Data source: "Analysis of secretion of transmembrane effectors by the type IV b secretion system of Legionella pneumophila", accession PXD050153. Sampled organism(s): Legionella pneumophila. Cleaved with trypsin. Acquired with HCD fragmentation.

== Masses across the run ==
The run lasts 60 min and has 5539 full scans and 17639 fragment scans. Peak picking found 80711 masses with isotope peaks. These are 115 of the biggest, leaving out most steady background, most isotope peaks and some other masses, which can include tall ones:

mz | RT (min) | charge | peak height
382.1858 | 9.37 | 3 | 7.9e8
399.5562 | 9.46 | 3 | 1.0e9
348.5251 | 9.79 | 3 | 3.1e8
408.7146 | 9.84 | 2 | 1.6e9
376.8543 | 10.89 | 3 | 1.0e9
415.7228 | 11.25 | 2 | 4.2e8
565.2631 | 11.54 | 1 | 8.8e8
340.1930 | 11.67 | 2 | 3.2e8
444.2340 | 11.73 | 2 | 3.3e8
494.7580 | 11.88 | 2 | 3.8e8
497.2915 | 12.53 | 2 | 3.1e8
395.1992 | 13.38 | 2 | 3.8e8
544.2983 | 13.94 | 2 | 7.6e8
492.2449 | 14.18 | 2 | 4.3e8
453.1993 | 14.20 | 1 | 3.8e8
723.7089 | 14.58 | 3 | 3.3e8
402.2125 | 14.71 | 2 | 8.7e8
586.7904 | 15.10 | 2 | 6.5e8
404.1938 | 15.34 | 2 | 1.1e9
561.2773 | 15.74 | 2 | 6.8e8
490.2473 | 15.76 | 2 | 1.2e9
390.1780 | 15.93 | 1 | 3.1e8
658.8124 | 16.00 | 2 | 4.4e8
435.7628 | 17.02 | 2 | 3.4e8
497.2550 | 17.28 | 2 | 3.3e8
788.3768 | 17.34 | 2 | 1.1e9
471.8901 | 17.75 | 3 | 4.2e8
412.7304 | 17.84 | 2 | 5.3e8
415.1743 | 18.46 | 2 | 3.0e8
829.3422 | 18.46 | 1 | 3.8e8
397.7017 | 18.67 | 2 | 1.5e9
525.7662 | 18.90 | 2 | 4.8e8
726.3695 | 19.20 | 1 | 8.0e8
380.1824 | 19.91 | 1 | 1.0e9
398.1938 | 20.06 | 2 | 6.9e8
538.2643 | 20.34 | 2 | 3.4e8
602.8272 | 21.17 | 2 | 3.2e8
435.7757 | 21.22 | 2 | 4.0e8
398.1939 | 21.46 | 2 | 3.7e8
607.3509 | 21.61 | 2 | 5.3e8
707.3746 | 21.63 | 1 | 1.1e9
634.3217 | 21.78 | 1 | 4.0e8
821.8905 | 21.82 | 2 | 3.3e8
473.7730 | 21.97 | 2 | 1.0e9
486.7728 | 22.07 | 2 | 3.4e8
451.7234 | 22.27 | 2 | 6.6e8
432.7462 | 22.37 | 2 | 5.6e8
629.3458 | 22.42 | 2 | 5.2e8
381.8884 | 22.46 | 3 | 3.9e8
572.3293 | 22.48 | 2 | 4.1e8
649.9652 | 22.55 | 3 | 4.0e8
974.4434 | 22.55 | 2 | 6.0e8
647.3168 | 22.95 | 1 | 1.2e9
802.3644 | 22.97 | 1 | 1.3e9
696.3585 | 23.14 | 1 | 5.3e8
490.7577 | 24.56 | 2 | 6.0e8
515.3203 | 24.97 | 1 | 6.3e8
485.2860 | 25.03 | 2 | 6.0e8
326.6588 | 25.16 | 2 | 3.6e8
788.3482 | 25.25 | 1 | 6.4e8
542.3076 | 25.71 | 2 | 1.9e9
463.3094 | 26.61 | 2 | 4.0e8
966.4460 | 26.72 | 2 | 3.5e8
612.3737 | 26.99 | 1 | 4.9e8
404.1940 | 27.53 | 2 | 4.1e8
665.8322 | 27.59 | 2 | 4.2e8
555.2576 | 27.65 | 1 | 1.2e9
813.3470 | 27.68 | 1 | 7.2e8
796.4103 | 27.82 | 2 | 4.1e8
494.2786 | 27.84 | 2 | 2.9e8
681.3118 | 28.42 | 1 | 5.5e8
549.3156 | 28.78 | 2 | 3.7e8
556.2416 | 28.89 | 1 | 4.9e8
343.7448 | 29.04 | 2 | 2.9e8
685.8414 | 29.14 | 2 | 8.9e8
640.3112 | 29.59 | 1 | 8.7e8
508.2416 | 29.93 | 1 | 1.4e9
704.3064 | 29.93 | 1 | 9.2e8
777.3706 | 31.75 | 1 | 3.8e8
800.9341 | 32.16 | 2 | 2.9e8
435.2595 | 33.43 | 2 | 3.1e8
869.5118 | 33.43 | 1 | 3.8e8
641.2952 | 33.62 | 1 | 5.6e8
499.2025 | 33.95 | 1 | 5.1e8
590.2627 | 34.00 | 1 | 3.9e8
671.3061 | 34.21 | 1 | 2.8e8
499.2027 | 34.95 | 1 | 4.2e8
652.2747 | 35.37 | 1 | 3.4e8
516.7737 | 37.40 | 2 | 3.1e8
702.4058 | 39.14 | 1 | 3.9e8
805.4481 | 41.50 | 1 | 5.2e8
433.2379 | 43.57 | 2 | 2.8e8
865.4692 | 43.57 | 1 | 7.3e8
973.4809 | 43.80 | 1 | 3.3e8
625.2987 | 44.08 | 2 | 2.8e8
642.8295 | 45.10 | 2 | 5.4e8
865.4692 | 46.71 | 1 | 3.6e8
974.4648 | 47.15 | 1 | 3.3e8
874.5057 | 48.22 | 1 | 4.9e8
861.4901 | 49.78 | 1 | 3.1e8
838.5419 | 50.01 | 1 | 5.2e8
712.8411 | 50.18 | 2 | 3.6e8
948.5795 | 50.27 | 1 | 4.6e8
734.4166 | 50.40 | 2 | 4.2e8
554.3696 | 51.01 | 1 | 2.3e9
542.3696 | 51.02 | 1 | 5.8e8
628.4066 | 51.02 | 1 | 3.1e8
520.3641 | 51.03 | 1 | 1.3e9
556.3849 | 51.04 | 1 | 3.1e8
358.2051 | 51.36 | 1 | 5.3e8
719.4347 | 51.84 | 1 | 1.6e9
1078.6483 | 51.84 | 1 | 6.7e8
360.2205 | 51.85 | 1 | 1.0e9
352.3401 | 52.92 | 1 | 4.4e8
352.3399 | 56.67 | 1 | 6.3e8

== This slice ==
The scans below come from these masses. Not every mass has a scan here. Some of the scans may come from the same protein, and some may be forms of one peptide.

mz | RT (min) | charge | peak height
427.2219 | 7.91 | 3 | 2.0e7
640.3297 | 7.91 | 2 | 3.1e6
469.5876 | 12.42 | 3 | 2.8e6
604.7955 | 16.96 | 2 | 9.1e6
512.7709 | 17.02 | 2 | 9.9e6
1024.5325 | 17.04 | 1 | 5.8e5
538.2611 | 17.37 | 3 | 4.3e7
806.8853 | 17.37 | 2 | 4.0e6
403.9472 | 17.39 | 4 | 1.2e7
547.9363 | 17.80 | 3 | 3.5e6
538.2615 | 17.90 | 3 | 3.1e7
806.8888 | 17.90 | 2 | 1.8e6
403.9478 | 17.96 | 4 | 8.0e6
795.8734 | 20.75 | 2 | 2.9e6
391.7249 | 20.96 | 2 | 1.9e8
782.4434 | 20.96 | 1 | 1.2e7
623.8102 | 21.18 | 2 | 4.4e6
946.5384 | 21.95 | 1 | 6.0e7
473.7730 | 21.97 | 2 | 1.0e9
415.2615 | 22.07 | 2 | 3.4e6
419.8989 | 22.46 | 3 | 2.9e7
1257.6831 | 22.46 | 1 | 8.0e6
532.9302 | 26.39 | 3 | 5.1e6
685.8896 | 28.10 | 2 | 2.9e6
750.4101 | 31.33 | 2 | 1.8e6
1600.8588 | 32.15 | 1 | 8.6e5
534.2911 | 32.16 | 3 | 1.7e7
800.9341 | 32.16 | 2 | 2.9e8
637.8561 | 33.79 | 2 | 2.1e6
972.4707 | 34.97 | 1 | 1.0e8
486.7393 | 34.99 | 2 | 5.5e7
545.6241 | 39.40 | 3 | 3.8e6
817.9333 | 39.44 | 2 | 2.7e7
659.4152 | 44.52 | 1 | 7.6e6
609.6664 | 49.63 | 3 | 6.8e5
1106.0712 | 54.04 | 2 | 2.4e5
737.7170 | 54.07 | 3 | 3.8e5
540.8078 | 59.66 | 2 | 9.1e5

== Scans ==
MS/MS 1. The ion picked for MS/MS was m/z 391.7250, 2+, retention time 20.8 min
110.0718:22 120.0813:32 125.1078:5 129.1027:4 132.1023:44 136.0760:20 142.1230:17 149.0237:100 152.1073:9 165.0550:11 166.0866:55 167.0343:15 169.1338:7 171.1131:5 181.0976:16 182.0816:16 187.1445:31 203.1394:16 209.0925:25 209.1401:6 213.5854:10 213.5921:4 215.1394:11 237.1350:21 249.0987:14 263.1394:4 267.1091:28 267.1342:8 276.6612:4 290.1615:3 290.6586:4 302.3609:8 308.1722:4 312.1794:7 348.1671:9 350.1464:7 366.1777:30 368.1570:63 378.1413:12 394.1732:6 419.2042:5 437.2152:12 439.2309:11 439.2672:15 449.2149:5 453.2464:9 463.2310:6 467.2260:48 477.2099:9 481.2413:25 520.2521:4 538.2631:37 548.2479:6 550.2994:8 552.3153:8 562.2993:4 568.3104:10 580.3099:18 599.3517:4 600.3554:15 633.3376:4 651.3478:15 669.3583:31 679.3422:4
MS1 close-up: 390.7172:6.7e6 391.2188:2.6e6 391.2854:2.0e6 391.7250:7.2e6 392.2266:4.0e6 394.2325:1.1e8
Ion assignments: 132.10 (y1), 203.14 (y2), 439.27 (y4), 568.31 (y5), 669.36 (y6), 215.14 (b2), 481.24 (b4), 580.31 (b5), 290.66 (b5^2), 651.35 (b6), 550.30 (y5-H2O), 463.23 (b4-H2O), 562.30 (b5-H2O), 633.34 (b6-H2O), 187.14 (a2), 453.25 (a4), 552.32 (a5), 308.17 (int. HVA), 348.17 (int. EHV-H2O), 350.15 (int. TEH-H2O), 366.18 (int. EHV), 368.16 (int. TEH), 437.22 (int. EHVA), 467.23 (int. TEHV), 110.07 (Imm-H)
Best match: LTEHVAL
Estimated probability: 0.99
Lower-ranked matches: none
From: Transporter (JBJ86_07890, A0A128XDU8)

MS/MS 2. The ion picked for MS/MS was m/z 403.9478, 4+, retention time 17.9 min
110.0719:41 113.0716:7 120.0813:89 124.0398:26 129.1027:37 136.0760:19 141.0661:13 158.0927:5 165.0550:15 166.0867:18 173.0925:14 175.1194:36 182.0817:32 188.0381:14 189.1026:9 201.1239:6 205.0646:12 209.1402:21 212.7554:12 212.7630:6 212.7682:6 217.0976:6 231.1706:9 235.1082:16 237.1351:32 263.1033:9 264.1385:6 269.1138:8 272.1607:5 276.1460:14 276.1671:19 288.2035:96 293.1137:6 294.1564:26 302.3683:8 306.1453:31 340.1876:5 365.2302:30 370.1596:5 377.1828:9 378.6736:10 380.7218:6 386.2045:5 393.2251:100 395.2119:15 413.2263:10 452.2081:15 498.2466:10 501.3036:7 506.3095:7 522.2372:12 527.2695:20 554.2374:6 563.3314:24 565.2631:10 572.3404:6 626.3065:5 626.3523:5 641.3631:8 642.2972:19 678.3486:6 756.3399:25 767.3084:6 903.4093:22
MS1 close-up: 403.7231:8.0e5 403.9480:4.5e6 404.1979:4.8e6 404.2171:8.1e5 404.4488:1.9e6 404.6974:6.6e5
Ion assignments: 175.12 (y1), 276.17 (y2), 413.23 (y3), 527.27 (y4), 264.14 (y4^2), 642.30 (y5), 756.34 (y6), 378.67 (y6^2), 903.41 (y7), 452.21 (y7^2), 554.24 (y9^2), 237.14 (b2), 294.16 (b3), 393.23 (b4), 506.31 (b5), 563.33 (b6), 158.09 (y1-NH3), 395.21 (y3-H2O), 370.16 (y6-NH3^2), 522.24 (y9-CH4SO^2), 276.15 (b3-H2O), 209.14 (a2), 365.23 (a4), 205.06 (int. GM[+15.9949]), 110.07 (Imm-H), 120.08 (Imm-F)
Best match: HVGVLGM[+15.9949]FNDNHTR
Estimated probability: 0.99
Lower-ranked matches: none
From: Transporter (JBJ86_07890, A0A128XDU8)

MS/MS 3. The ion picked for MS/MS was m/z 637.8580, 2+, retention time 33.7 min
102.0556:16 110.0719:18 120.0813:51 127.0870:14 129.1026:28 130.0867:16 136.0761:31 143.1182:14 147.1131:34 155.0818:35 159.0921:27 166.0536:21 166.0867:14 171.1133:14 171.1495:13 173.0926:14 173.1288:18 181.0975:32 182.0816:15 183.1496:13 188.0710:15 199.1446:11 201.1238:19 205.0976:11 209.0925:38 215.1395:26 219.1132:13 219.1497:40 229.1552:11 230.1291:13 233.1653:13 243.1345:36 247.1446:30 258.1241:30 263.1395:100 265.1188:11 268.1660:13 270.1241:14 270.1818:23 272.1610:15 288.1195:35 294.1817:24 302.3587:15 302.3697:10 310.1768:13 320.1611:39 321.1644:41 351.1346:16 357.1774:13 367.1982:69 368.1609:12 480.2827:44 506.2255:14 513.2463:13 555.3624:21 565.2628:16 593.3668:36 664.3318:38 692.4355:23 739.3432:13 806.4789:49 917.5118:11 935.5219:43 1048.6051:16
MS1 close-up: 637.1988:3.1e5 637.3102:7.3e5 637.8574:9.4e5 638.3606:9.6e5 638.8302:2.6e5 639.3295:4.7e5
Ion assignments: 147.11 (y1), 310.18 (y2), 367.20 (y3), 480.28 (y4), 593.37 (y5), 692.44 (y6), 806.48 (y7), 935.52 (y8), 1048.61 (y9), 129.10 (y1-H2O), 130.09 (y1-NH3), 917.51 (y8-H2O), 209.09 (b2-H2O), 565.26 (b5-H2O), 664.33 (b6-H2O), 102.06 (a1), 357.18 (int. IEN), 136.08 (Imm-Y)
Best match: EPIENVIIGYK
Estimated probability: 0.99
Lower-ranked matches: none
From: TPR repeat protein (lpg1062, Q5ZWM3)

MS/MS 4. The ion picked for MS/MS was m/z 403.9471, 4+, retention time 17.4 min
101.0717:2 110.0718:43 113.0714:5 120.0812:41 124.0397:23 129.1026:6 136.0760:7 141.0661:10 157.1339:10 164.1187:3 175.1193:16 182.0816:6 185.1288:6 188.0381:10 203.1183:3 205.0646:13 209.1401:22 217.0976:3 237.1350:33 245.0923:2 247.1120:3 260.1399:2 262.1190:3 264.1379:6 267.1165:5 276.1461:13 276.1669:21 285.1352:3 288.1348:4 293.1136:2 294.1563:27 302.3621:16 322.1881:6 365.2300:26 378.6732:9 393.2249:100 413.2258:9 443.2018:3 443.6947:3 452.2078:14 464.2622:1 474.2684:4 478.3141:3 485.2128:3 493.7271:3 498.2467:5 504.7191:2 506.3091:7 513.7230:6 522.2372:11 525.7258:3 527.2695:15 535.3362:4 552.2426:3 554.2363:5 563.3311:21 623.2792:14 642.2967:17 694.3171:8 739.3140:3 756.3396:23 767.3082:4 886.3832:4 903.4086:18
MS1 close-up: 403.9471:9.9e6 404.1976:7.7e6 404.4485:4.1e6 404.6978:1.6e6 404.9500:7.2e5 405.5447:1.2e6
The same precursor as scan 2. Recurring here: scan 2's y4, y4^2, y5, y6, y6^2, y7, y7^2 and y9^2.
Ion assignments: 175.12 (y1), 276.17 (y2), 413.23 (y3), 527.27 (y4), 264.14 (y4^2), 642.30 (y5), 756.34 (y6), 378.67 (y6^2), 903.41 (y7), 452.21 (y7^2), 525.73 (y8^2), 554.24 (y9^2), 237.14 (b2), 294.16 (b3), 393.22 (b4), 506.31 (b5), 563.33 (b6), 739.31 (y6-NH3), 886.38 (y7-NH3), 443.20 (y7-H2O^2), 443.69 (y7-NH3^2), 493.73 (y8-CH4SO^2), 522.24 (y9-CH4SO^2), 276.15 (b3-H2O), 209.14 (a2), 365.23 (a4), 478.31 (a5), 535.34 (a6), 205.06 (int. GM[+15.9949]), 262.12 (int. FN), 110.07 (Imm-H), 120.08 (Imm-F)
Best match: HVGVLGM[+15.9949]FNDNHTR
Estimated probability: 0.99
Lower-ranked matches: none
From: Transporter (JBJ86_07890, A0A128XDU8)

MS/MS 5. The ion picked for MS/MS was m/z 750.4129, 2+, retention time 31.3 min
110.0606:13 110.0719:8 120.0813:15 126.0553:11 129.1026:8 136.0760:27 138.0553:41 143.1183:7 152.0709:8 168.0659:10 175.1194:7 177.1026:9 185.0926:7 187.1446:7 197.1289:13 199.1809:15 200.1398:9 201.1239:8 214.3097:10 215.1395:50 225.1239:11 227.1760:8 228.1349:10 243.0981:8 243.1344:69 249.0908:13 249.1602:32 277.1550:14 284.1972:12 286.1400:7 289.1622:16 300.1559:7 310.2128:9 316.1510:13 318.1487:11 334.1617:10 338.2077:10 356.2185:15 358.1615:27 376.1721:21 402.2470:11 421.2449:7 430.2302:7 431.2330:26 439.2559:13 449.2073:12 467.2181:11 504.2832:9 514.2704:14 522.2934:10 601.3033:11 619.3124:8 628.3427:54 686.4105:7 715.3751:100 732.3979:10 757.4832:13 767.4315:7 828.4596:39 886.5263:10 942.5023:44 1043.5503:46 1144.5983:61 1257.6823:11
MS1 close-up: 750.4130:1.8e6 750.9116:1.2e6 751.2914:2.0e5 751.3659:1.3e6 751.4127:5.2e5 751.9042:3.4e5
Ion assignments: 175.12 (y1), 289.16 (y3), 402.25 (y4), 628.34 (y6), 715.38 (y7), 828.46 (y8), 942.50 (y9), 1043.55 (y10), 1144.60 (y11), 1257.68 (y12), 243.13 (b2), 356.22 (b3), 225.12 (b2-H2O), 338.21 (b3-H2O), 439.26 (b4-H2O), 767.43 (b7-H2O), 215.14 (a2), 185.09 (int. SP), 199.18 (int. LI-CO), 200.14 (int. NI-CO), 201.12 (int. IS), 227.18 (int. LI), 228.13 (int. NI), 300.16 (int. EIG), 430.23 (int. ITTN)
Best match: ELITTNISPEIGGR
Estimated probability: 0.90
Lower-ranked matches: none
From: Transporter (JBJ86_07890, A0A128XDU8)

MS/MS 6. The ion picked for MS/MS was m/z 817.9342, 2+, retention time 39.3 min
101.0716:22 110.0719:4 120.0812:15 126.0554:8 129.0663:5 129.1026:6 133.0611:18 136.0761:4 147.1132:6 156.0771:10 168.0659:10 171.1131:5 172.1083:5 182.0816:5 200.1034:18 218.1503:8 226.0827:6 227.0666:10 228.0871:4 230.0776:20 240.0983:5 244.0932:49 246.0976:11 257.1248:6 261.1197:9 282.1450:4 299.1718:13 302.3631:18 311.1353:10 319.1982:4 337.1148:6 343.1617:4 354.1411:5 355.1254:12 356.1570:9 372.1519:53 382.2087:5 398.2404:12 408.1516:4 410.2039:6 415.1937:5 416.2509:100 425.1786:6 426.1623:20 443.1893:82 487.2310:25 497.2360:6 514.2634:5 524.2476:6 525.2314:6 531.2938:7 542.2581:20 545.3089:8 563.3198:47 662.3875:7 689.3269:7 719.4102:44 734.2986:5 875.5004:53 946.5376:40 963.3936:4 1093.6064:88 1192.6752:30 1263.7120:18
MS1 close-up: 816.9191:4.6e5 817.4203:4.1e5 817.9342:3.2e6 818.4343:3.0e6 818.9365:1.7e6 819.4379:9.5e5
Ion assignments: 147.11 (y1), 218.15 (y2), 319.20 (y3), 416.25 (y4), 563.32 (y5), 662.39 (y6), 719.41 (y7), 875.50 (y9), 946.54 (y10), 1093.61 (y11), 1192.68 (y12), 1263.71 (y13), 244.09 (b2), 372.15 (b3), 443.19 (b4), 542.26 (b5), 689.33 (b6), 129.10 (y1-H2O), 398.24 (y4-H2O), 545.31 (y5-H2O), 226.08 (b2-H2O), 227.07 (b2-NH3), 354.14 (b3-H2O), 355.13 (b3-NH3), 425.18 (b4-H2O), 426.16 (b4-NH3), 524.25 (b5-H2O), 525.23 (b5-NH3), 415.19 (a4), 514.26 (a5), 129.07 (int. AG), 171.11 (int. AV), 172.11 (int. QA-CO), 200.10 (int. QA), 257.12 (int. QQ), 299.17 (int. QAV), 101.07 (Imm-Q), 120.08 (Imm-F)
Best match: DQQAVFAGVGVFPTAK
Estimated probability: 0.99
Lower-ranked matches: none
From: Transporter (JBJ86_07890, A0A128XDU8)

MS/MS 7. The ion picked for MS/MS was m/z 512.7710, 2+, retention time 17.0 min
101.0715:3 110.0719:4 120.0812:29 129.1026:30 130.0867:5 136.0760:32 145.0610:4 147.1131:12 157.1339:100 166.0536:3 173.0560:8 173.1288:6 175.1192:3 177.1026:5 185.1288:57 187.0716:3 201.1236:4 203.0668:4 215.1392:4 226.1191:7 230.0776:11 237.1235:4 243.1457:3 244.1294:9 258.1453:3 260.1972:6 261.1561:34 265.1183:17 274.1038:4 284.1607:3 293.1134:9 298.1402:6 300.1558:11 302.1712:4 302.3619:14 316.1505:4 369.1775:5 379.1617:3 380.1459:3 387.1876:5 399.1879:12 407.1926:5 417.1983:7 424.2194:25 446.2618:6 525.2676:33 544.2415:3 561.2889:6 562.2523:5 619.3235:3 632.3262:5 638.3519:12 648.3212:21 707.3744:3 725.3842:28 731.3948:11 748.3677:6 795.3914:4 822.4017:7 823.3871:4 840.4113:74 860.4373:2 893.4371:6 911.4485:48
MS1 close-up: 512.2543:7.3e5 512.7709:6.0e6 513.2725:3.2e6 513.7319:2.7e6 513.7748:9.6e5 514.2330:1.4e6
Ion assignments: 147.11 (y1), 261.16 (y2), 424.22 (y3), 525.27 (y4), 638.35 (y5), 725.38 (y6), 840.41 (y7), 911.45 (y8), 185.13 (b2), 300.16 (b3), 387.19 (b4), 129.10 (y1-H2O), 130.09 (y1-NH3), 243.15 (y2-H2O), 244.13 (y2-NH3), 407.19 (y3-NH3), 707.37 (y6-H2O), 822.40 (y7-H2O), 823.39 (y7-NH3), 893.44 (y8-H2O), 369.18 (b4-H2O), 157.13 (a2), 173.13 (int. SL-CO), 187.07 (int. AD), 201.12 (int. SL), 203.07 (int. DS), 215.14 (int. LT), 237.12 (int. TY-CO), 265.12 (int. TY), 274.10 (int. ADS), 284.16 (int. SLT-H2O), 298.14 (int. DSL-H2O), 302.17 (int. SLT), 316.15 (int. DSL), 379.16 (int. TYN), 417.20 (int. DSLT), 136.08 (Imm-Y)
Best match: LADSLTYNK
Estimated probability: 0.99
Lower-ranked matches: none
From: Transporter (JBJ86_07890, A0A128XDU8)

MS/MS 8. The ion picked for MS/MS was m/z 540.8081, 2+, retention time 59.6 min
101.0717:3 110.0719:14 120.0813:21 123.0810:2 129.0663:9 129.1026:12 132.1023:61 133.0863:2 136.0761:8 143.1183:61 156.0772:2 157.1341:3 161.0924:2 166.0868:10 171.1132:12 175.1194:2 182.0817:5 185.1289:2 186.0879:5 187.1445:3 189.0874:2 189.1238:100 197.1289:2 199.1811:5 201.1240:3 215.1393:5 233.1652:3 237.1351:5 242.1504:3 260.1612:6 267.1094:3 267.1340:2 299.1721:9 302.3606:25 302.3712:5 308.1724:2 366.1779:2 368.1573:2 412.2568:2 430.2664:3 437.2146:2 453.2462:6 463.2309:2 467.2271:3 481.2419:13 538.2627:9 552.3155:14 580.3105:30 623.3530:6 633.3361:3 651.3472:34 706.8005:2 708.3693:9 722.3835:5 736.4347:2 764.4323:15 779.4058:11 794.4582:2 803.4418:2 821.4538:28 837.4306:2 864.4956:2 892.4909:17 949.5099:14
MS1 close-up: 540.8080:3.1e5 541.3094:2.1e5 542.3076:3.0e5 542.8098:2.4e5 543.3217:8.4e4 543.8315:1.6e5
Relative to scan 1, this peptide measures about 298.17 Da heavier. The peaks in common include that scan's b2, b4, b5, b6 and y1.
Ion assignments: 132.10 (y1), 189.12 (y2), 260.16 (y3), 430.27 (y5), 215.14 (b2), 481.24 (b4), 580.31 (b5), 651.35 (b6), 764.43 (b7), 821.45 (b8), 892.49 (b9), 949.51 (b10), 171.11 (y2-H2O), 242.15 (y3-H2O), 299.17 (y4-H2O), 197.13 (b2-H2O), 463.23 (b4-H2O), 633.34 (b6-H2O), 803.44 (b8-H2O), 187.14 (a2), 453.25 (a4), 552.32 (a5), 623.35 (a6), 736.43 (a7), 864.50 (a9), 101.07 (int. GA-CO), 129.07 (int. GA), 157.13 (int. AL-CO), 185.13 (int. AL), 186.09 (int. GAG), 237.14 (int. HV), 267.11 (int. EH), 308.17 (int. HVA), 366.18 (int. EHV), 368.16 (int. TEH), 437.21 (int. EHVA), 467.23 (int. TEHV), 110.07 (Imm-H)
Best match: LTEHVALGAGL
Estimated probability: 0.99
Lower-ranked matches: none
From: Transporter (JBJ86_07890, A0A128XDU8)

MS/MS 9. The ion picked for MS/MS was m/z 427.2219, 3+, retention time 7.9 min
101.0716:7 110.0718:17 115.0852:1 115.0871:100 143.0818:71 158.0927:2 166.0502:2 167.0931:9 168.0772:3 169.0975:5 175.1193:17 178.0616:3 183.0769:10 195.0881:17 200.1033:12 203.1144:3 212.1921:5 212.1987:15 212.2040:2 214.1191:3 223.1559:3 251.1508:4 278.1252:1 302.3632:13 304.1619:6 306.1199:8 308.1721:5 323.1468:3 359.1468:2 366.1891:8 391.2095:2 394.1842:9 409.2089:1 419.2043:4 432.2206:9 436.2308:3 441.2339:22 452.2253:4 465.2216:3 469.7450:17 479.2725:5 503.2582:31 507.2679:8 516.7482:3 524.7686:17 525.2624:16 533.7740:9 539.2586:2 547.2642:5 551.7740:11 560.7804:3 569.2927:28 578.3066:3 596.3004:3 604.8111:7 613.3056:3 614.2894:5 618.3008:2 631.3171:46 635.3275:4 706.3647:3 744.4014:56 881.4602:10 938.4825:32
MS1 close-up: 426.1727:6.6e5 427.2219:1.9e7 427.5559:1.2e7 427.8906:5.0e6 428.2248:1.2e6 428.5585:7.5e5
Ion assignments: 175.12 (y1), 304.16 (y2), 432.22 (y3), 503.26 (y4), 631.32 (y5), 744.40 (y6), 881.46 (y7), 441.23 (y7^2), 938.48 (y8), 469.75 (y8^2), 533.77 (y9^2), 569.29 (y10^2), 604.81 (y11^2), 143.08 (b2), 214.12 (b3), 158.09 (y1-NH3), 613.31 (y5-H2O), 614.29 (y5-NH3), 524.77 (y9-H2O^2), 525.26 (y9-NH3^2), 560.78 (y10-NH3^2), 596.30 (y11-NH3^2), 115.09 (a2), 167.09 (int. GH-CO), 195.09 (int. GH), 200.10 (int. AQ), 223.16 (int. HL-CO), 251.15 (int. HL), 308.17 (int. GHL), 323.15 (int. QGH), 394.18 (int. AQGH), 436.23 (int. QGHL), 101.07 (Imm-Q), 110.07 (Imm-H)
Best match: AAAQGHLQAQER
Estimated probability: 0.99
Lower-ranked matches: none
From: TPR repeat protein (lpg1062, Q5ZWM3)

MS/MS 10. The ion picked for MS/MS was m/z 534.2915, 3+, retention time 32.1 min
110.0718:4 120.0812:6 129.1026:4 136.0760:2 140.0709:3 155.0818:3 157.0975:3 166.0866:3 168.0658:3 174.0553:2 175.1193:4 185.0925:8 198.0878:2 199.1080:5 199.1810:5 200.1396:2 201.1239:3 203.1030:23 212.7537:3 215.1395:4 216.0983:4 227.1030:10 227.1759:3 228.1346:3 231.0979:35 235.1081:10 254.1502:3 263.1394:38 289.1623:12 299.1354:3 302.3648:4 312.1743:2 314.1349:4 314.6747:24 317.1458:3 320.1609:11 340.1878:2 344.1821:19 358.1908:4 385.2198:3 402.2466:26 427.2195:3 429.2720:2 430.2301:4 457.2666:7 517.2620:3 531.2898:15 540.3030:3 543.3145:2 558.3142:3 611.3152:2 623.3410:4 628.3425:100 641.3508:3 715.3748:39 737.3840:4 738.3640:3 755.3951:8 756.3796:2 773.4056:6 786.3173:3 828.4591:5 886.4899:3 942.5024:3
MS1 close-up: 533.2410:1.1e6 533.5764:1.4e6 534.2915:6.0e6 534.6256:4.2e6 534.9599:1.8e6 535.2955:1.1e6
Against scan 5, the neutral mass is about 101.04 Da heavier. Recurring here: that scan's y1, y3, y4, y6, y7, y8 and y9. Moved by the same mass: scan 5's b2 to 344.18 (b3 here), b3 to 457.27 (b4 here).
Ion assignments: 175.12 (y1), 289.16 (y3), 402.25 (y4), 531.29 (y5), 628.34 (y6), 314.67 (y6^2), 715.37 (y7), 358.19 (y7^2), 828.46 (y8), 942.50 (y9), 231.10 (b2), 344.18 (b3), 457.27 (b4), 558.31 (b5), 773.41 (b7), 886.49 (b8), 385.22 (y4-NH3), 611.32 (y6-NH3), 540.30 (b5-H2O), 641.35 (b6-H2O), 755.40 (b7-H2O), 756.38 (b7-NH3), 203.10 (a2), 429.27 (a4), 157.10 (int. SP-CO), 185.09 (int. SP), 198.09 (int. TN-H2O), 199.11 (int. PE-CO), 199.18 (int. LI-CO), 200.14 (int. NI-CO), 201.12 (int. IS), 215.14 (int. IT), 216.10 (int. TN), 227.10 (int. PE), 227.18 (int. LI), 228.13 (int. NI), 299.14 (int. TTN-H2O), 314.13 (int. SPE), 317.15 (int. TTN), 340.19 (int. PEI), 427.22 (int. ISPE), 430.23 (int. ITTN)
Best match: TELITTNISPEIGGR
Estimated probability: 0.99
Lower-ranked matches: none
From: Transporter (JBJ86_07890, A0A128XDU8)

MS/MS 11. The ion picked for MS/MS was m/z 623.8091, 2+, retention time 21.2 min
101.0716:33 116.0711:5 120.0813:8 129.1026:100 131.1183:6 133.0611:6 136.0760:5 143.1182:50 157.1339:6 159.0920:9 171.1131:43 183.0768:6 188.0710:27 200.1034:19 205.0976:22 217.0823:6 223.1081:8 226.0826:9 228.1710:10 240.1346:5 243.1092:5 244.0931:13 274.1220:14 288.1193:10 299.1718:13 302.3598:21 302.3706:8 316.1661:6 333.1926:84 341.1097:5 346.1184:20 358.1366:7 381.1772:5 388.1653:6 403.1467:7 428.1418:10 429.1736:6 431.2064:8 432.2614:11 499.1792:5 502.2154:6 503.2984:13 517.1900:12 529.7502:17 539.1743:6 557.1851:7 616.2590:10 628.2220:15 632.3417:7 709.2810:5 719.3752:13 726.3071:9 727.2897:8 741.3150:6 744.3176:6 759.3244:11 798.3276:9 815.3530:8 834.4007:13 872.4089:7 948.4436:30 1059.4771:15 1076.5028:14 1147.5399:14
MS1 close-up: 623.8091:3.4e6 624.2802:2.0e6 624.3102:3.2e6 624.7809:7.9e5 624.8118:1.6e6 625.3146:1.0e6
Ion assignments: 205.10 (y1), 333.19 (y2), 432.26 (y3), 503.30 (y4), 632.34 (y5), 719.38 (y6), 834.40 (y7), 948.44 (y8), 1076.50 (y9), 1147.54 (y10), 171.11 (b2), 299.17 (b3), 744.32 (b7), 815.35 (b8), 316.17 (y2-NH3), 1059.48 (y9-NH3), 529.75 (y9-H2O^2), 726.31 (b7-H2O), 727.29 (b7-NH3), 798.33 (b8-NH3), 143.12 (a2), 200.10 (int. AQ), 217.08 (int. SE), 228.17 (int. VK), 243.11 (int. QN), 288.12 (int. SEA), 358.14 (int. QND), 403.15 (int. DSEA), 429.17 (int. AQND), 101.07 (Imm-Q), 159.09 (Imm-W)
Best match: VAQNDSEAVKW
Estimated probability: 0.99
Lower-ranked matches: none
From: TPR repeat protein (lpg1062, Q5ZWM3)

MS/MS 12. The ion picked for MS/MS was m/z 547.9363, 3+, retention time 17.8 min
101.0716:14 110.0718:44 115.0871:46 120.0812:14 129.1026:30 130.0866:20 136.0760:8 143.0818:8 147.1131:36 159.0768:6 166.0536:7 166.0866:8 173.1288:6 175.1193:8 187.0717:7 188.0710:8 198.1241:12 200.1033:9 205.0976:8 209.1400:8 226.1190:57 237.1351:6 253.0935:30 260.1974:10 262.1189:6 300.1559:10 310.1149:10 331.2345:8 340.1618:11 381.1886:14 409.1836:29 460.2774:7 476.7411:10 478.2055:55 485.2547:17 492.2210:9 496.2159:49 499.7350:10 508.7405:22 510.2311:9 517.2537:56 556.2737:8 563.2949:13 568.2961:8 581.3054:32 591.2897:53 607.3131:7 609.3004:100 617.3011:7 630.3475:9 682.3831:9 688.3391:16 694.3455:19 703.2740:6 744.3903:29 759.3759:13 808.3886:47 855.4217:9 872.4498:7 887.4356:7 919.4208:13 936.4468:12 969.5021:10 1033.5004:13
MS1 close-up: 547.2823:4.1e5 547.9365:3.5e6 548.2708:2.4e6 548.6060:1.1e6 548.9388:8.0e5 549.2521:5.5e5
Ion assignments: 147.11 (y1), 260.20 (y2), 331.23 (y3), 460.28 (y4), 607.31 (y5), 694.35 (y6), 808.39 (y7), 936.45 (y8), 1033.50 (y9), 517.25 (y9^2), 253.09 (b2), 310.11 (b3), 409.18 (b4), 205.10 (b4^2), 496.22 (b5), 609.30 (b6), 129.10 (y1-H2O), 130.09 (y1-NH3), 630.35 (y6-CH4SO), 744.39 (y7-CH4SO), 872.45 (y8-CH4SO), 919.42 (y8-NH3), 969.50 (y9-CH4SO), 485.25 (y9-CH4SO^2), 508.74 (y9-NH3^2), 478.21 (b5-H2O), 591.29 (b6-H2O), 688.34 (b7-H2O), 381.19 (a4), 581.31 (a6), 198.12 (int. PQ-CO), 226.12 (int. PQ), 340.16 (int. PQN), 703.27 (int. PQNSM[+15.9949]E), 101.07 (Imm-Q), 110.07 (Imm-H)
Best match: HDGVSLPQNSM[+15.9949]EAIK
Estimated probability: 0.99
Lower-ranked matches: none
From: TPR repeat protein (lpg1062, Q5ZWM3)

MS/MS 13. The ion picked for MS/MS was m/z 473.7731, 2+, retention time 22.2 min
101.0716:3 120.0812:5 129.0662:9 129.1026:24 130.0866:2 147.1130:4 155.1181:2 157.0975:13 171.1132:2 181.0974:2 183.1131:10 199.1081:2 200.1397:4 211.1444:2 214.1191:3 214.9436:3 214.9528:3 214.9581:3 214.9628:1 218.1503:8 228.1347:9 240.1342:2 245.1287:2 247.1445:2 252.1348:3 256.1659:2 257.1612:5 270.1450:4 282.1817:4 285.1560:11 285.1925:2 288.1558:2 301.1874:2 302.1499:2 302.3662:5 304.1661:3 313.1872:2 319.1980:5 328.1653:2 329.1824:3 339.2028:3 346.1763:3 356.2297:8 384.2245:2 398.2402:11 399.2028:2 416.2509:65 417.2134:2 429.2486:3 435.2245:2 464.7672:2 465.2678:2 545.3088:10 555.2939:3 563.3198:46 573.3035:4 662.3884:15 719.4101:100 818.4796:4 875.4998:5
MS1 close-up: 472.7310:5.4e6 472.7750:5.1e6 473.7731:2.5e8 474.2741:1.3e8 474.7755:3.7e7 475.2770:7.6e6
Compared with scan 6, the neutral mass is about 688.32 Da lighter. Shared peaks include scan 6's y1, y2, y3, y4, y5, y6, y7 and y9.
Ion assignments: 147.11 (y1), 218.15 (y2), 319.20 (y3), 416.25 (y4), 563.32 (y5), 662.39 (y6), 719.41 (y7), 818.48 (y8), 875.50 (y9), 129.07 (b2), 228.13 (b3), 285.16 (b4), 384.22 (b5), 129.10 (y1-H2O), 130.09 (y1-NH3), 301.19 (y3-H2O), 398.24 (y4-H2O), 545.31 (y5-H2O), 429.25 (y9-H2O^2), 101.07 (a2), 200.14 (a3), 257.16 (a4), 356.23 (a5), 464.77 (parent-H2O^2), 157.10 (int. GV), 171.11 (int. PT-CO), 181.10 (int. PT-H2O), 199.11 (int. PT), 214.12 (int. GVG), 245.13 (int. FP), 247.14 (int. VF), 252.13 (int. PTA-H2O), 256.17 (int. VGV), 270.15 (int. PTA), 304.17 (int. GVF), 313.19 (int. GVGV), 328.17 (int. FPT-H2O), 346.18 (int. FPT), 417.21 (int. FPTA), 120.08 (Imm-F), 465.27 (parent-H2O^2 iso1)
Best match: AGVGVFPTAK
Estimated probability: 0.99
Lower-ranked matches: none
From: Transporter (JBJ86_07890, A0A128XDU8)

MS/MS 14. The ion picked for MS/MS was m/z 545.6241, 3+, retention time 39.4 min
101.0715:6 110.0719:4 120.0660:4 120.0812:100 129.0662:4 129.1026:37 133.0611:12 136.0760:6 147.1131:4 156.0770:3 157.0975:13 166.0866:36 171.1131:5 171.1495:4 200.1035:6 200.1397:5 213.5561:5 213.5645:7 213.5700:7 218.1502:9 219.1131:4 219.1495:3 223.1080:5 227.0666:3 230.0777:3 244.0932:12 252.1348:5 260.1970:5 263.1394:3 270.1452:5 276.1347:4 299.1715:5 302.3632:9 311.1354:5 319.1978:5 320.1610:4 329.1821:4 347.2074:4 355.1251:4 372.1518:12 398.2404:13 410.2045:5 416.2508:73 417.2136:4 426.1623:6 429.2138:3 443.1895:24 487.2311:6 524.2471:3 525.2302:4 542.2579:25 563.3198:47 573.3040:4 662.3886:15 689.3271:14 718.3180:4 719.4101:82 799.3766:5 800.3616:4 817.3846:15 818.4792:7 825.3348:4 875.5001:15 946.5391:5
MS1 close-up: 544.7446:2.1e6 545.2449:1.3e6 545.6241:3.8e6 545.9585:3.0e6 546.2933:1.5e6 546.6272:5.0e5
The same neutral mass as scan 6, at another charge and at about the same time. Shared peaks include scan 6's y2, y3, y4, y5, y6, y7, y9 and y10.
Ion assignments: 147.11 (y1), 218.15 (y2), 319.20 (y3), 416.25 (y4), 563.32 (y5), 662.39 (y6), 719.41 (y7), 818.48 (y8), 875.50 (y9), 946.54 (y10), 244.09 (b2), 372.15 (b3), 443.19 (b4), 542.26 (b5), 689.33 (b6), 817.38 (b8), 129.10 (y1-H2O), 200.14 (y2-H2O), 398.24 (y4-H2O), 227.07 (b2-NH3), 355.13 (b3-NH3), 426.16 (b4-NH3), 524.25 (b5-H2O), 525.23 (b5-NH3), 799.38 (b8-H2O), 800.36 (b8-NH3), 129.07 (int. AG), 157.10 (int. GV), 171.11 (int. AV), 200.10 (int. QA), 219.11 (int. FA), 252.13 (int. PTA-H2O), 270.15 (int. PTA), 276.13 (int. FAG), 299.17 (int. QAV), 417.21 (int. FPTA), 101.07 (Imm-Q), 120.08 (Imm-F)
Best match: DQQAVFAGVGVFPTAK
Estimated probability: 0.99
Lower-ranked matches: none
From: Transporter (JBJ86_07890, A0A128XDU8)

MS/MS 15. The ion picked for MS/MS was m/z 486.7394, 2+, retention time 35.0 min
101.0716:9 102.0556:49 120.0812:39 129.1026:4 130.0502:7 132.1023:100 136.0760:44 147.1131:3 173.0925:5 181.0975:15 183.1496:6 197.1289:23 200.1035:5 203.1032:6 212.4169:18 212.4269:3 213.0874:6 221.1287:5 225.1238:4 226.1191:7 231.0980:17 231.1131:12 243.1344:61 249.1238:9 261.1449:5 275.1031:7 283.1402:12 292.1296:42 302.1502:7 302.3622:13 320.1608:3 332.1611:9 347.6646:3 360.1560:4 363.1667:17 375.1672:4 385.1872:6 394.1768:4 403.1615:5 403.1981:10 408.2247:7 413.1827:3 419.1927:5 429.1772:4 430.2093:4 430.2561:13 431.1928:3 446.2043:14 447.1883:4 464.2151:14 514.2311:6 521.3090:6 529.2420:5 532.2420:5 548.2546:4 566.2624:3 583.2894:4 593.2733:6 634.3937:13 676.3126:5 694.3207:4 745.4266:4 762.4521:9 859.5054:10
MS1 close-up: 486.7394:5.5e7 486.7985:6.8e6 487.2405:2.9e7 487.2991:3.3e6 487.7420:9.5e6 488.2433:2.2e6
Ion assignments: 132.10 (y1), 261.14 (y2), 292.13 (b2), 363.17 (b3), 464.22 (b4), 243.13 (y2-H2O), 275.10 (b2-NH3), 446.20 (b4-H2O), 447.19 (b4-NH3), 593.27 (b5-H2O), 694.32 (b6-H2O), 173.09 (int. AT), 200.10 (int. QA), 203.10 (int. TE-CO), 213.09 (int. TE-H2O), 221.13 (int. TF-CO), 231.10 (int. TE), 231.11 (int. TF-H2O), 249.12 (int. TF), 302.15 (int. ATF-H2O), 320.16 (int. ATF), 101.07 (Imm-Q), 102.06 (Imm-E), 120.08 (Imm-F), 136.08 (Imm-Y)
Best match: YQATFTEL
Estimated probability: 0.99
Lower-ranked matches: none
From: Transporter (JBJ86_07890, A0A128XDU8)

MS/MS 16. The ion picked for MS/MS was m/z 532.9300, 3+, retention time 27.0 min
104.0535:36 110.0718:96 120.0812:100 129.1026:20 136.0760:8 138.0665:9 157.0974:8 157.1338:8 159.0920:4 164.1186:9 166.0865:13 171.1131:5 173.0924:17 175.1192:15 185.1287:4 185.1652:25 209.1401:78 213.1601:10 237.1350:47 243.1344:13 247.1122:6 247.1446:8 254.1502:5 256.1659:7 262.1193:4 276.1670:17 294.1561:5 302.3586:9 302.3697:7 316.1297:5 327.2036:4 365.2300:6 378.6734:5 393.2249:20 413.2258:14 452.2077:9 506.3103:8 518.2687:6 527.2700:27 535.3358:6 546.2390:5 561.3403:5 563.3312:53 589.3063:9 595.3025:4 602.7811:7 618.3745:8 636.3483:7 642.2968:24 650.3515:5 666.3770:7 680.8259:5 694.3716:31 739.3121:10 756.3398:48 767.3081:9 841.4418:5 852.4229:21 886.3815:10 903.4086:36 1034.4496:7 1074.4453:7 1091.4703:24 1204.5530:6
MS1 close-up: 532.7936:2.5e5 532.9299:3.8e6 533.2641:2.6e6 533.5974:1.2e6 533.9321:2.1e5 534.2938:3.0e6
Relative to scan 4, the neutral mass is about 15.99 Da lighter. The peaks in common include that scan's y2, y3, y4, y5, y6, y6^2, y7 and y7^2. Moved by the same mass, divided by the ion's charge: scan 4's y9^2 to 546.24.
Ion assignments: 175.12 (y1), 276.17 (y2), 413.23 (y3), 527.27 (y4), 642.30 (y5), 756.34 (y6), 378.67 (y6^2), 903.41 (y7), 452.21 (y7^2), 1034.45 (y8), 1091.47 (y9), 546.24 (y9^2), 1204.55 (y10), 602.78 (y10^2), 680.83 (y12^2), 237.14 (b2), 294.16 (b3), 393.22 (b4), 506.31 (b5), 563.33 (b6), 694.37 (b7), 841.44 (b8), 739.31 (y6-NH3), 886.38 (y7-NH3), 1074.45 (y9-NH3), 209.14 (a2), 365.23 (a4), 535.34 (a6), 666.38 (a7), 129.10 (int. VG-CO), 157.10 (int. VG), 171.11 (int. LG), 185.17 (int. VL-CO), 213.16 (int. VL), 256.17 (int. VGV), 262.12 (int. FN), 327.20 (int. GVLG), 104.05 (Imm-M), 110.07 (Imm-H), 120.08 (Imm-F)
Best match: HVGVLGMFNDNHTR
Estimated probability: 0.99
Lower-ranked matches: none
From: Transporter (JBJ86_07890, A0A128XDU8)

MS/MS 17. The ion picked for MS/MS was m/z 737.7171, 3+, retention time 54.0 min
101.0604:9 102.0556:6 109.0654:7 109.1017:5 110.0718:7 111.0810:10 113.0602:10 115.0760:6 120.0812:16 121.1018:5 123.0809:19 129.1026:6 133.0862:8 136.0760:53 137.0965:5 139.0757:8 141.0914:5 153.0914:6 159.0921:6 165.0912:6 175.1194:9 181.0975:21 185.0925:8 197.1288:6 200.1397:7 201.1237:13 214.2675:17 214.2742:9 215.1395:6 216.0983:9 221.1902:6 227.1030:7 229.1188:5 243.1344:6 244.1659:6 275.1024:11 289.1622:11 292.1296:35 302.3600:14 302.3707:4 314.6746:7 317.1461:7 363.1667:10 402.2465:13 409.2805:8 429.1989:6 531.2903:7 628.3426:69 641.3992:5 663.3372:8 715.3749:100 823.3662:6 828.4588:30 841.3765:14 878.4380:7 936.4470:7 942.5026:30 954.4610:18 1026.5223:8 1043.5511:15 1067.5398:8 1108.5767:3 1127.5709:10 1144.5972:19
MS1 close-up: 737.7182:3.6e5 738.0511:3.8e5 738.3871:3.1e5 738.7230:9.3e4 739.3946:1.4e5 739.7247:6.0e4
Against scan 10, the neutral mass is about 610.28 Da heavier. Recurring here: scan 10's y3, y4, y5, y6, y6^2, y7, y8 and y9. Shifted by that mass: that scan's b2 to 841.38 (b7 here), b3 to 954.46 (b8 here), b4 to 1067.54 (b9 here).
Ion assignments: 175.12 (y1), 289.16 (y3), 402.25 (y4), 531.29 (y5), 628.34 (y6), 314.67 (y6^2), 715.37 (y7), 828.46 (y8), 942.50 (y9), 1043.55 (y10), 1144.60 (y11), 292.13 (b2), 363.17 (b3), 841.38 (b7), 954.46 (b8), 1067.54 (b9), 1026.52 (y10-NH3), 1127.57 (y11-NH3), 275.10 (b2-NH3), 823.37 (b7-H2O), 936.45 (b8-H2O), 185.09 (int. SP), 197.13 (int. IT-H2O), 201.12 (int. IS), 215.14 (int. IT), 216.10 (int. TN), 227.10 (int. PE), 243.13 (int. EL), 317.15 (int. TTN), 102.06 (Imm-E), 120.08 (Imm-F), 136.08 (Imm-Y)
Best match: YQATFTELITTNISPEIGGR
Estimated probability: 0.99
Lower-ranked matches: none
From: Transporter (JBJ86_07890, A0A128XDU8)

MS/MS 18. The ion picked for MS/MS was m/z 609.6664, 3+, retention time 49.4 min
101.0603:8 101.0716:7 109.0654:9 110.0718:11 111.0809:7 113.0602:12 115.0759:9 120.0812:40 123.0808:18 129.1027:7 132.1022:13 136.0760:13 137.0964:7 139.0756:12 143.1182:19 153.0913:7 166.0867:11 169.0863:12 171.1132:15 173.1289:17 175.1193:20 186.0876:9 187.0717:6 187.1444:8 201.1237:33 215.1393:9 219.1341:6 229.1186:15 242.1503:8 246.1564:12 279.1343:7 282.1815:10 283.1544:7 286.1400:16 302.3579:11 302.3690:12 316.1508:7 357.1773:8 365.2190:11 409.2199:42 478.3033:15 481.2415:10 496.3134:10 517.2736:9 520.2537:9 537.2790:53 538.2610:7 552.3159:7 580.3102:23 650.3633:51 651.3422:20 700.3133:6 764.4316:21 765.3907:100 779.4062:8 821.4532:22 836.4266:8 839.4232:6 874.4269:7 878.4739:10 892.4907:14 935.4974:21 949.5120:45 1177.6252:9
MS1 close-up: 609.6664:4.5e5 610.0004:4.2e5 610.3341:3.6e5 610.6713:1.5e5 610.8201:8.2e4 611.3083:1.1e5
Relative to scan 8, the neutral mass is about 746.38 Da heavier. Recurring here: that scan's b2, b4, b5, b6, b7, b8, b9 and b10. Shifted by that mass: scan 8's y1 to 878.47 (y7 here), y2 to 935.50 (y8 here).
Ion assignments: 175.12 (y1), 246.16 (y2), 409.22 (y3), 537.28 (y4), 650.36 (y5), 765.39 (y6), 878.47 (y7), 935.50 (y8), 215.14 (b2), 481.24 (b4), 580.31 (b5), 651.34 (b6), 764.43 (b7), 821.45 (b8), 892.49 (b9), 949.51 (b10), 1177.63 (b12), 520.25 (y4-NH3), 187.14 (a2), 552.32 (a5), 143.12 (int. VA-CO), 171.11 (int. VA), 186.09 (int. GAG), 201.12 (int. LD-CO), 229.12 (int. LD), 242.15 (int. LQ), 286.14 (int. GLD), 357.18 (int. DLQ), 101.07 (Imm-Q), 110.07 (Imm-H), 136.08 (Imm-Y)
Best match: LTEHVALGAGLDLQYAR
Estimated probability: 0.99
Lower-ranked matches: none
From: Transporter (JBJ86_07890, A0A128XDU8)

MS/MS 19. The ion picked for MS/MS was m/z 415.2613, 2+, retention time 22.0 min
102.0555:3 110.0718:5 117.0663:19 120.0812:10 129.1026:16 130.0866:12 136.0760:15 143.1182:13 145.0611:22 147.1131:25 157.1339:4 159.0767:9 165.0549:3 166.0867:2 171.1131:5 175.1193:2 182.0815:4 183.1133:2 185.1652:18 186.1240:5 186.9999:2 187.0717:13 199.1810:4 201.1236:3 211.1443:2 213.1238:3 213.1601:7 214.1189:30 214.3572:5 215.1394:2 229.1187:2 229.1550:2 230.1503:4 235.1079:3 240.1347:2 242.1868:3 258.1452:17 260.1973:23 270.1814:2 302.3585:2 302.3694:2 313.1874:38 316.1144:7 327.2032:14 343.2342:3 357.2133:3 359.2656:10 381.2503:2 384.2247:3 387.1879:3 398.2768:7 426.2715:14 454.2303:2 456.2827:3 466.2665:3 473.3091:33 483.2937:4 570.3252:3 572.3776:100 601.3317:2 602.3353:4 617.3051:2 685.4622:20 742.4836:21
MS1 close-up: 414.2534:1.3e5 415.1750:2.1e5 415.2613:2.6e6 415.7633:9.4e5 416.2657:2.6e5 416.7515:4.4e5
Ion assignments: 147.11 (y1), 260.20 (y2), 359.27 (y3), 473.31 (y4), 572.38 (y5), 685.46 (y6), 343.23 (y6^2), 742.48 (y7), 145.06 (b2), 258.15 (b3), 357.21 (b4), 570.33 (b6), 129.10 (y1-H2O), 130.09 (y1-NH3), 242.19 (y2-H2O), 456.28 (y4-NH3), 240.13 (b3-H2O), 454.23 (b5-NH3), 117.07 (a2), 230.15 (a3), 143.12 (int. GI-CO), 171.11 (int. GI), 185.17 (int. IV-CO), 186.12 (int. VN-CO), 213.16 (int. IV), 214.12 (int. VN), 270.18 (int. GIV), 313.19 (int. VNV), 327.20 (int. IVN), 384.22 (int. GIVN), 426.27 (int. IVNV)
Best match: SGIVNVIK
Estimated probability: 0.99
Lower-ranked matches: none
From: TPR repeat protein (lpg1062, Q5ZWM3)

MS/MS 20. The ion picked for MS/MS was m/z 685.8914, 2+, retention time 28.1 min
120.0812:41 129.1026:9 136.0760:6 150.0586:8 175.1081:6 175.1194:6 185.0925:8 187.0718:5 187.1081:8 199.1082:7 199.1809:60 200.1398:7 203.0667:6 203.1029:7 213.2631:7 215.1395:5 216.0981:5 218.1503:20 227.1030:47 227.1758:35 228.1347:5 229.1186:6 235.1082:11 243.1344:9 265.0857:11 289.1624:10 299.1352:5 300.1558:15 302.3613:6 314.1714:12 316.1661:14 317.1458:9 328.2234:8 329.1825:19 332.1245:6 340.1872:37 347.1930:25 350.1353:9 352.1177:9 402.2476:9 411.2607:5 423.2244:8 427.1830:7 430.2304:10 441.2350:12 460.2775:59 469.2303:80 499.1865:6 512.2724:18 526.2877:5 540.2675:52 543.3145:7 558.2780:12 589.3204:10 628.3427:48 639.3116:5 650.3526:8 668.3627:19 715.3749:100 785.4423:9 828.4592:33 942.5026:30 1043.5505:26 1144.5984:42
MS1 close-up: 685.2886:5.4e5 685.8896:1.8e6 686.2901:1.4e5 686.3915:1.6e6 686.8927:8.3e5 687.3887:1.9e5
Relative to scan 5, this peptide measures about 129.04 Da lighter. Recurring here: scan 5's y3, y4, y6, y7, y8, y9, y10 and y11. Moved by the same mass: scan 5's b3 to 227.18 (b2 here).
Ion assignments: 175.12 (y1), 289.16 (y3), 402.25 (y4), 628.34 (y6), 715.37 (y7), 828.46 (y8), 942.50 (y9), 1043.55 (y10), 1144.60 (y11), 227.18 (b2), 328.22 (b3), 543.31 (b5), 411.26 (b4-H2O), 526.29 (b5-NH3), 199.18 (a2), 228.13 (int. IGG), 299.14 (int. TTN-H2O), 300.16 (int. EIG), 317.15 (int. TTN), 329.18 (int. TNI), 340.19 (int. PEI), 430.23 (int. ITTN)
Best match: LITTNISPEIGGR
Estimated probability: 0.90
Lower-ranked matches: none
From: Transporter (JBJ86_07890, A0A128XDU8)

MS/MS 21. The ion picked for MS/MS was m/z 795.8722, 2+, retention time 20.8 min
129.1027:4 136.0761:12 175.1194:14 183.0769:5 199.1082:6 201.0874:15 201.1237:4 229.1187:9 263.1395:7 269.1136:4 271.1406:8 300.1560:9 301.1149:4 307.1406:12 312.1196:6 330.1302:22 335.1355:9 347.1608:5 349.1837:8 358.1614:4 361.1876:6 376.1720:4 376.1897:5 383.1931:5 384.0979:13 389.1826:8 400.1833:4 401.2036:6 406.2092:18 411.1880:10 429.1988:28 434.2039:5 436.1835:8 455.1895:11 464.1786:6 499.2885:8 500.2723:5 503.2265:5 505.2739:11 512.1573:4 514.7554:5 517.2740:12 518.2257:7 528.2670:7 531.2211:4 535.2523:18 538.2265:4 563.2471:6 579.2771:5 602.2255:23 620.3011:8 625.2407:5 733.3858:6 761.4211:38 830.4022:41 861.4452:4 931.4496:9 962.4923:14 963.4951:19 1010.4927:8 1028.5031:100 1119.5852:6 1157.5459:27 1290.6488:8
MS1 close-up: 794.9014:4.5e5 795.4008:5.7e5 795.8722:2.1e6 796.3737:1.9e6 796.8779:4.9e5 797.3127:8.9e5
Ion assignments: -
Best match: unknown

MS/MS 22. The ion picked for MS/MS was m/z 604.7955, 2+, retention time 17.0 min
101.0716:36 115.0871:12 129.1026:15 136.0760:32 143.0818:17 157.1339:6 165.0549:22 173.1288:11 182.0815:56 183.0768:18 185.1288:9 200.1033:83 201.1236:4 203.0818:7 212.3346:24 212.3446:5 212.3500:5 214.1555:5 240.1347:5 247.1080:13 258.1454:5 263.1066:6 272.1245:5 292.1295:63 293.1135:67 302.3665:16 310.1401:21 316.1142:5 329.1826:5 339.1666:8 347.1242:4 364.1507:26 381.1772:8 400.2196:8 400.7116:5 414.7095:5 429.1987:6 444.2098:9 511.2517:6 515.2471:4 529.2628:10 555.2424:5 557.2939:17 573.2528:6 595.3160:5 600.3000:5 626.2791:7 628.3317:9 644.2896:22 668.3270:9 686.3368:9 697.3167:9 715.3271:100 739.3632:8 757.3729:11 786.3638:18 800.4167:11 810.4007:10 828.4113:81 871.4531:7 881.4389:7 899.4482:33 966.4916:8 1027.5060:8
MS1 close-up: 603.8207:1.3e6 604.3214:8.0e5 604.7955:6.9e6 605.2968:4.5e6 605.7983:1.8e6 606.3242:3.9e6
Ion assignments: 182.08 (y1), 310.14 (y2), 381.18 (y3), 143.08 (b2), 272.12 (b3), 400.22 (b4), 529.26 (b5), 644.29 (b6), 715.33 (b7), 828.41 (b8), 414.71 (b8^2), 899.45 (b9), 1027.51 (b10), 292.13 (y2-H2O), 293.11 (y2-NH3), 364.15 (y3-NH3), 511.25 (b5-H2O), 626.28 (b6-H2O), 697.32 (b7-H2O), 810.40 (b8-H2O), 881.44 (b9-H2O), 115.09 (a2), 800.42 (a8), 871.45 (a9), 157.13 (int. AI-CO), 185.13 (int. AI), 200.10 (int. AQ), 240.13 (int. EK-H2O), 258.15 (int. EK), 316.11 (int. EDA), 329.18 (int. AEK), 429.20 (int. EDAI), 444.21 (int. KEDA), 101.07 (Imm-Q), 136.08 (Imm-Y)
Best match: AAEKEDAIAQY
Estimated probability: 0.99
Lower-ranked matches: none
From: TPR repeat protein (lpg1062, Q5ZWM3)

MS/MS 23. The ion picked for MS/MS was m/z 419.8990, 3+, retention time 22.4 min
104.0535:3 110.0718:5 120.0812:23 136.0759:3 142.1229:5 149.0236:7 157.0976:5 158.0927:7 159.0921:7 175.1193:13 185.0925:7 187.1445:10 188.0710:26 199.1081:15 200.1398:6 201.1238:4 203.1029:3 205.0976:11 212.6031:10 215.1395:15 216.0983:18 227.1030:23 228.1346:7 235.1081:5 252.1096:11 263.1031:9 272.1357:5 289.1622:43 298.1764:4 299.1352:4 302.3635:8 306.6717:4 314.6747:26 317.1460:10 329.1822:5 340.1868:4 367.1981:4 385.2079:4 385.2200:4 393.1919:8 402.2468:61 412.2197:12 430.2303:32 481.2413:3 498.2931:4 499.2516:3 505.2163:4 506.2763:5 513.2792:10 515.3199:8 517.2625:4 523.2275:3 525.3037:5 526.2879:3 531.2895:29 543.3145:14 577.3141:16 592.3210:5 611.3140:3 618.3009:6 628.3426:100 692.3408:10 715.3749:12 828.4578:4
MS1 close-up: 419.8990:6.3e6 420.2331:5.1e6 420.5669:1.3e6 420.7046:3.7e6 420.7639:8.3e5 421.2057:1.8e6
Relative to scan 20, the neutral mass is about 113.09 Da lighter. Recurring here: scan 20's y1, y3, y4, y6, y7 and y8. Shifted by that mass: scan 20's b5 to 430.23 (b4 here).
Ion assignments: 175.12 (y1), 289.16 (y3), 402.25 (y4), 531.29 (y5), 628.34 (y6), 314.67 (y6^2), 715.37 (y7), 828.46 (y8), 215.14 (b2), 430.23 (b4), 543.31 (b5), 158.09 (y1-NH3), 272.14 (y3-NH3), 385.22 (y4-NH3), 513.28 (y5-H2O), 611.31 (y6-NH3), 298.18 (b3-H2O), 412.22 (b4-H2O), 525.30 (b5-H2O), 526.29 (b5-NH3), 187.14 (a2), 515.32 (a5), 157.10 (int. SP-CO), 185.09 (int. SP), 199.11 (int. PE-CO), 200.14 (int. NI-CO), 201.12 (int. IS), 203.10 (int. TT), 216.10 (int. TN), 227.10 (int. PE), 228.13 (int. NI), 299.14 (int. TTN-H2O), 317.15 (int. TTN), 329.18 (int. TNI), 340.19 (int. PEI)
Best match: ITTNISPEIGGR
Estimated probability: 0.99
Lower-ranked matches: none
From: Transporter (JBJ86_07890, A0A128XDU8)

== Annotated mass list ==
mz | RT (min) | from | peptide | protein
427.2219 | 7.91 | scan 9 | AAAQGHLQAQER | TPR repeat protein (Q5ZWM3)
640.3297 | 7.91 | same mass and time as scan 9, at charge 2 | AAAQGHLQAQER | TPR repeat protein (Q5ZWM3)
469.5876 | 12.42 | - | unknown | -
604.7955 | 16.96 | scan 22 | AAEKEDAIAQY | TPR repeat protein (Q5ZWM3)
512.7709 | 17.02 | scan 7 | LADSLTYNK | Transporter (A0A128XDU8)
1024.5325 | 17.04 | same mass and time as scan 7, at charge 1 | LADSLTYNK | Transporter (A0A128XDU8)
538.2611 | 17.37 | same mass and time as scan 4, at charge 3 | HVGVLGM[+15.9949]FNDNHTR | Transporter (A0A128XDU8)
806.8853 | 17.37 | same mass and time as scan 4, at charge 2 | HVGVLGM[+15.9949]FNDNHTR | Transporter (A0A128XDU8)
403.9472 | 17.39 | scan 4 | HVGVLGM[+15.9949]FNDNHTR | Transporter (A0A128XDU8)
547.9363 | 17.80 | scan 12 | HDGVSLPQNSM[+15.9949]EAIK | TPR repeat protein (Q5ZWM3)
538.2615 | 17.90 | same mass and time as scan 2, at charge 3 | HVGVLGM[+15.9949]FNDNHTR | Transporter (A0A128XDU8)
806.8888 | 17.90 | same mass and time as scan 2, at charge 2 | HVGVLGM[+15.9949]FNDNHTR | Transporter (A0A128XDU8)
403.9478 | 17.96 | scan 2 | HVGVLGM[+15.9949]FNDNHTR | Transporter (A0A128XDU8)
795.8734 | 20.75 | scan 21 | unknown | -
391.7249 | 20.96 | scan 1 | LTEHVAL | Transporter (A0A128XDU8)
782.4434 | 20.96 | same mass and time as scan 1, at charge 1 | LTEHVAL | Transporter (A0A128XDU8)
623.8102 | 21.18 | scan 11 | VAQNDSEAVKW | TPR repeat protein (Q5ZWM3)
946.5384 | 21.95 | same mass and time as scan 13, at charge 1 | AGVGVFPTAK | Transporter (A0A128XDU8)
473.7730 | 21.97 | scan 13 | AGVGVFPTAK | Transporter (A0A128XDU8)
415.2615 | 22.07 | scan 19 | SGIVNVIK | TPR repeat protein (Q5ZWM3)
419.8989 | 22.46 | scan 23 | ITTNISPEIGGR | Transporter (A0A128XDU8)
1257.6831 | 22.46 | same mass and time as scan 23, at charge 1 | ITTNISPEIGGR | Transporter (A0A128XDU8)
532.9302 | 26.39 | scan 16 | HVGVLGMFNDNHTR | Transporter (A0A128XDU8)
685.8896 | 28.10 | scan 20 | LITTNISPEIGGR | Transporter (A0A128XDU8)
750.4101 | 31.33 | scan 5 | ELITTNISPEIGGR | Transporter (A0A128XDU8)
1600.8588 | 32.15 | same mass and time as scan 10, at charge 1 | TELITTNISPEIGGR | Transporter (A0A128XDU8)
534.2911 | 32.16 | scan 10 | TELITTNISPEIGGR | Transporter (A0A128XDU8)
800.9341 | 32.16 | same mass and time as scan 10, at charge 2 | TELITTNISPEIGGR | Transporter (A0A128XDU8)
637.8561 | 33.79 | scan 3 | EPIENVIIGYK | TPR repeat protein (Q5ZWM3)
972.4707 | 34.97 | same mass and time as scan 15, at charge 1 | YQATFTEL | Transporter (A0A128XDU8)
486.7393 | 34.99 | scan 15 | YQATFTEL | Transporter (A0A128XDU8)
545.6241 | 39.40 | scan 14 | DQQAVFAGVGVFPTAK | Transporter (A0A128XDU8)
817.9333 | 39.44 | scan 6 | DQQAVFAGVGVFPTAK | Transporter (A0A128XDU8)
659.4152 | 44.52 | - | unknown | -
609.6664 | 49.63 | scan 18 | LTEHVALGAGLDLQYAR | Transporter (A0A128XDU8)
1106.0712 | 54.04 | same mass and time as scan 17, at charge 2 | YQATFTELITTNISPEIGGR | Transporter (A0A128XDU8)
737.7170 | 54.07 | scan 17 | YQATFTELITTNISPEIGGR | Transporter (A0A128XDU8)
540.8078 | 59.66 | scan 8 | LTEHVALGAGL | Transporter (A0A128XDU8)

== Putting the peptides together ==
- Scans 1, 2, 4, 5, 6, 7, 8, 10, 13, 14, 15, 16, 17, 18, 20 and 23: 13 peptides of Transporter (JBJ86_07890, A0A128XDU8). These scans cover residues 82-97, 169-205, 228-236 and 245-258 of its 492 residues.
- Scans 3, 9, 11, 12, 19 and 22: 6 peptides of TPR repeat protein (lpg1062, Q5ZWM3). These scans cover residues 21-39, 57-67, 179-189, 304-318 and 323-334 of its 342 residues.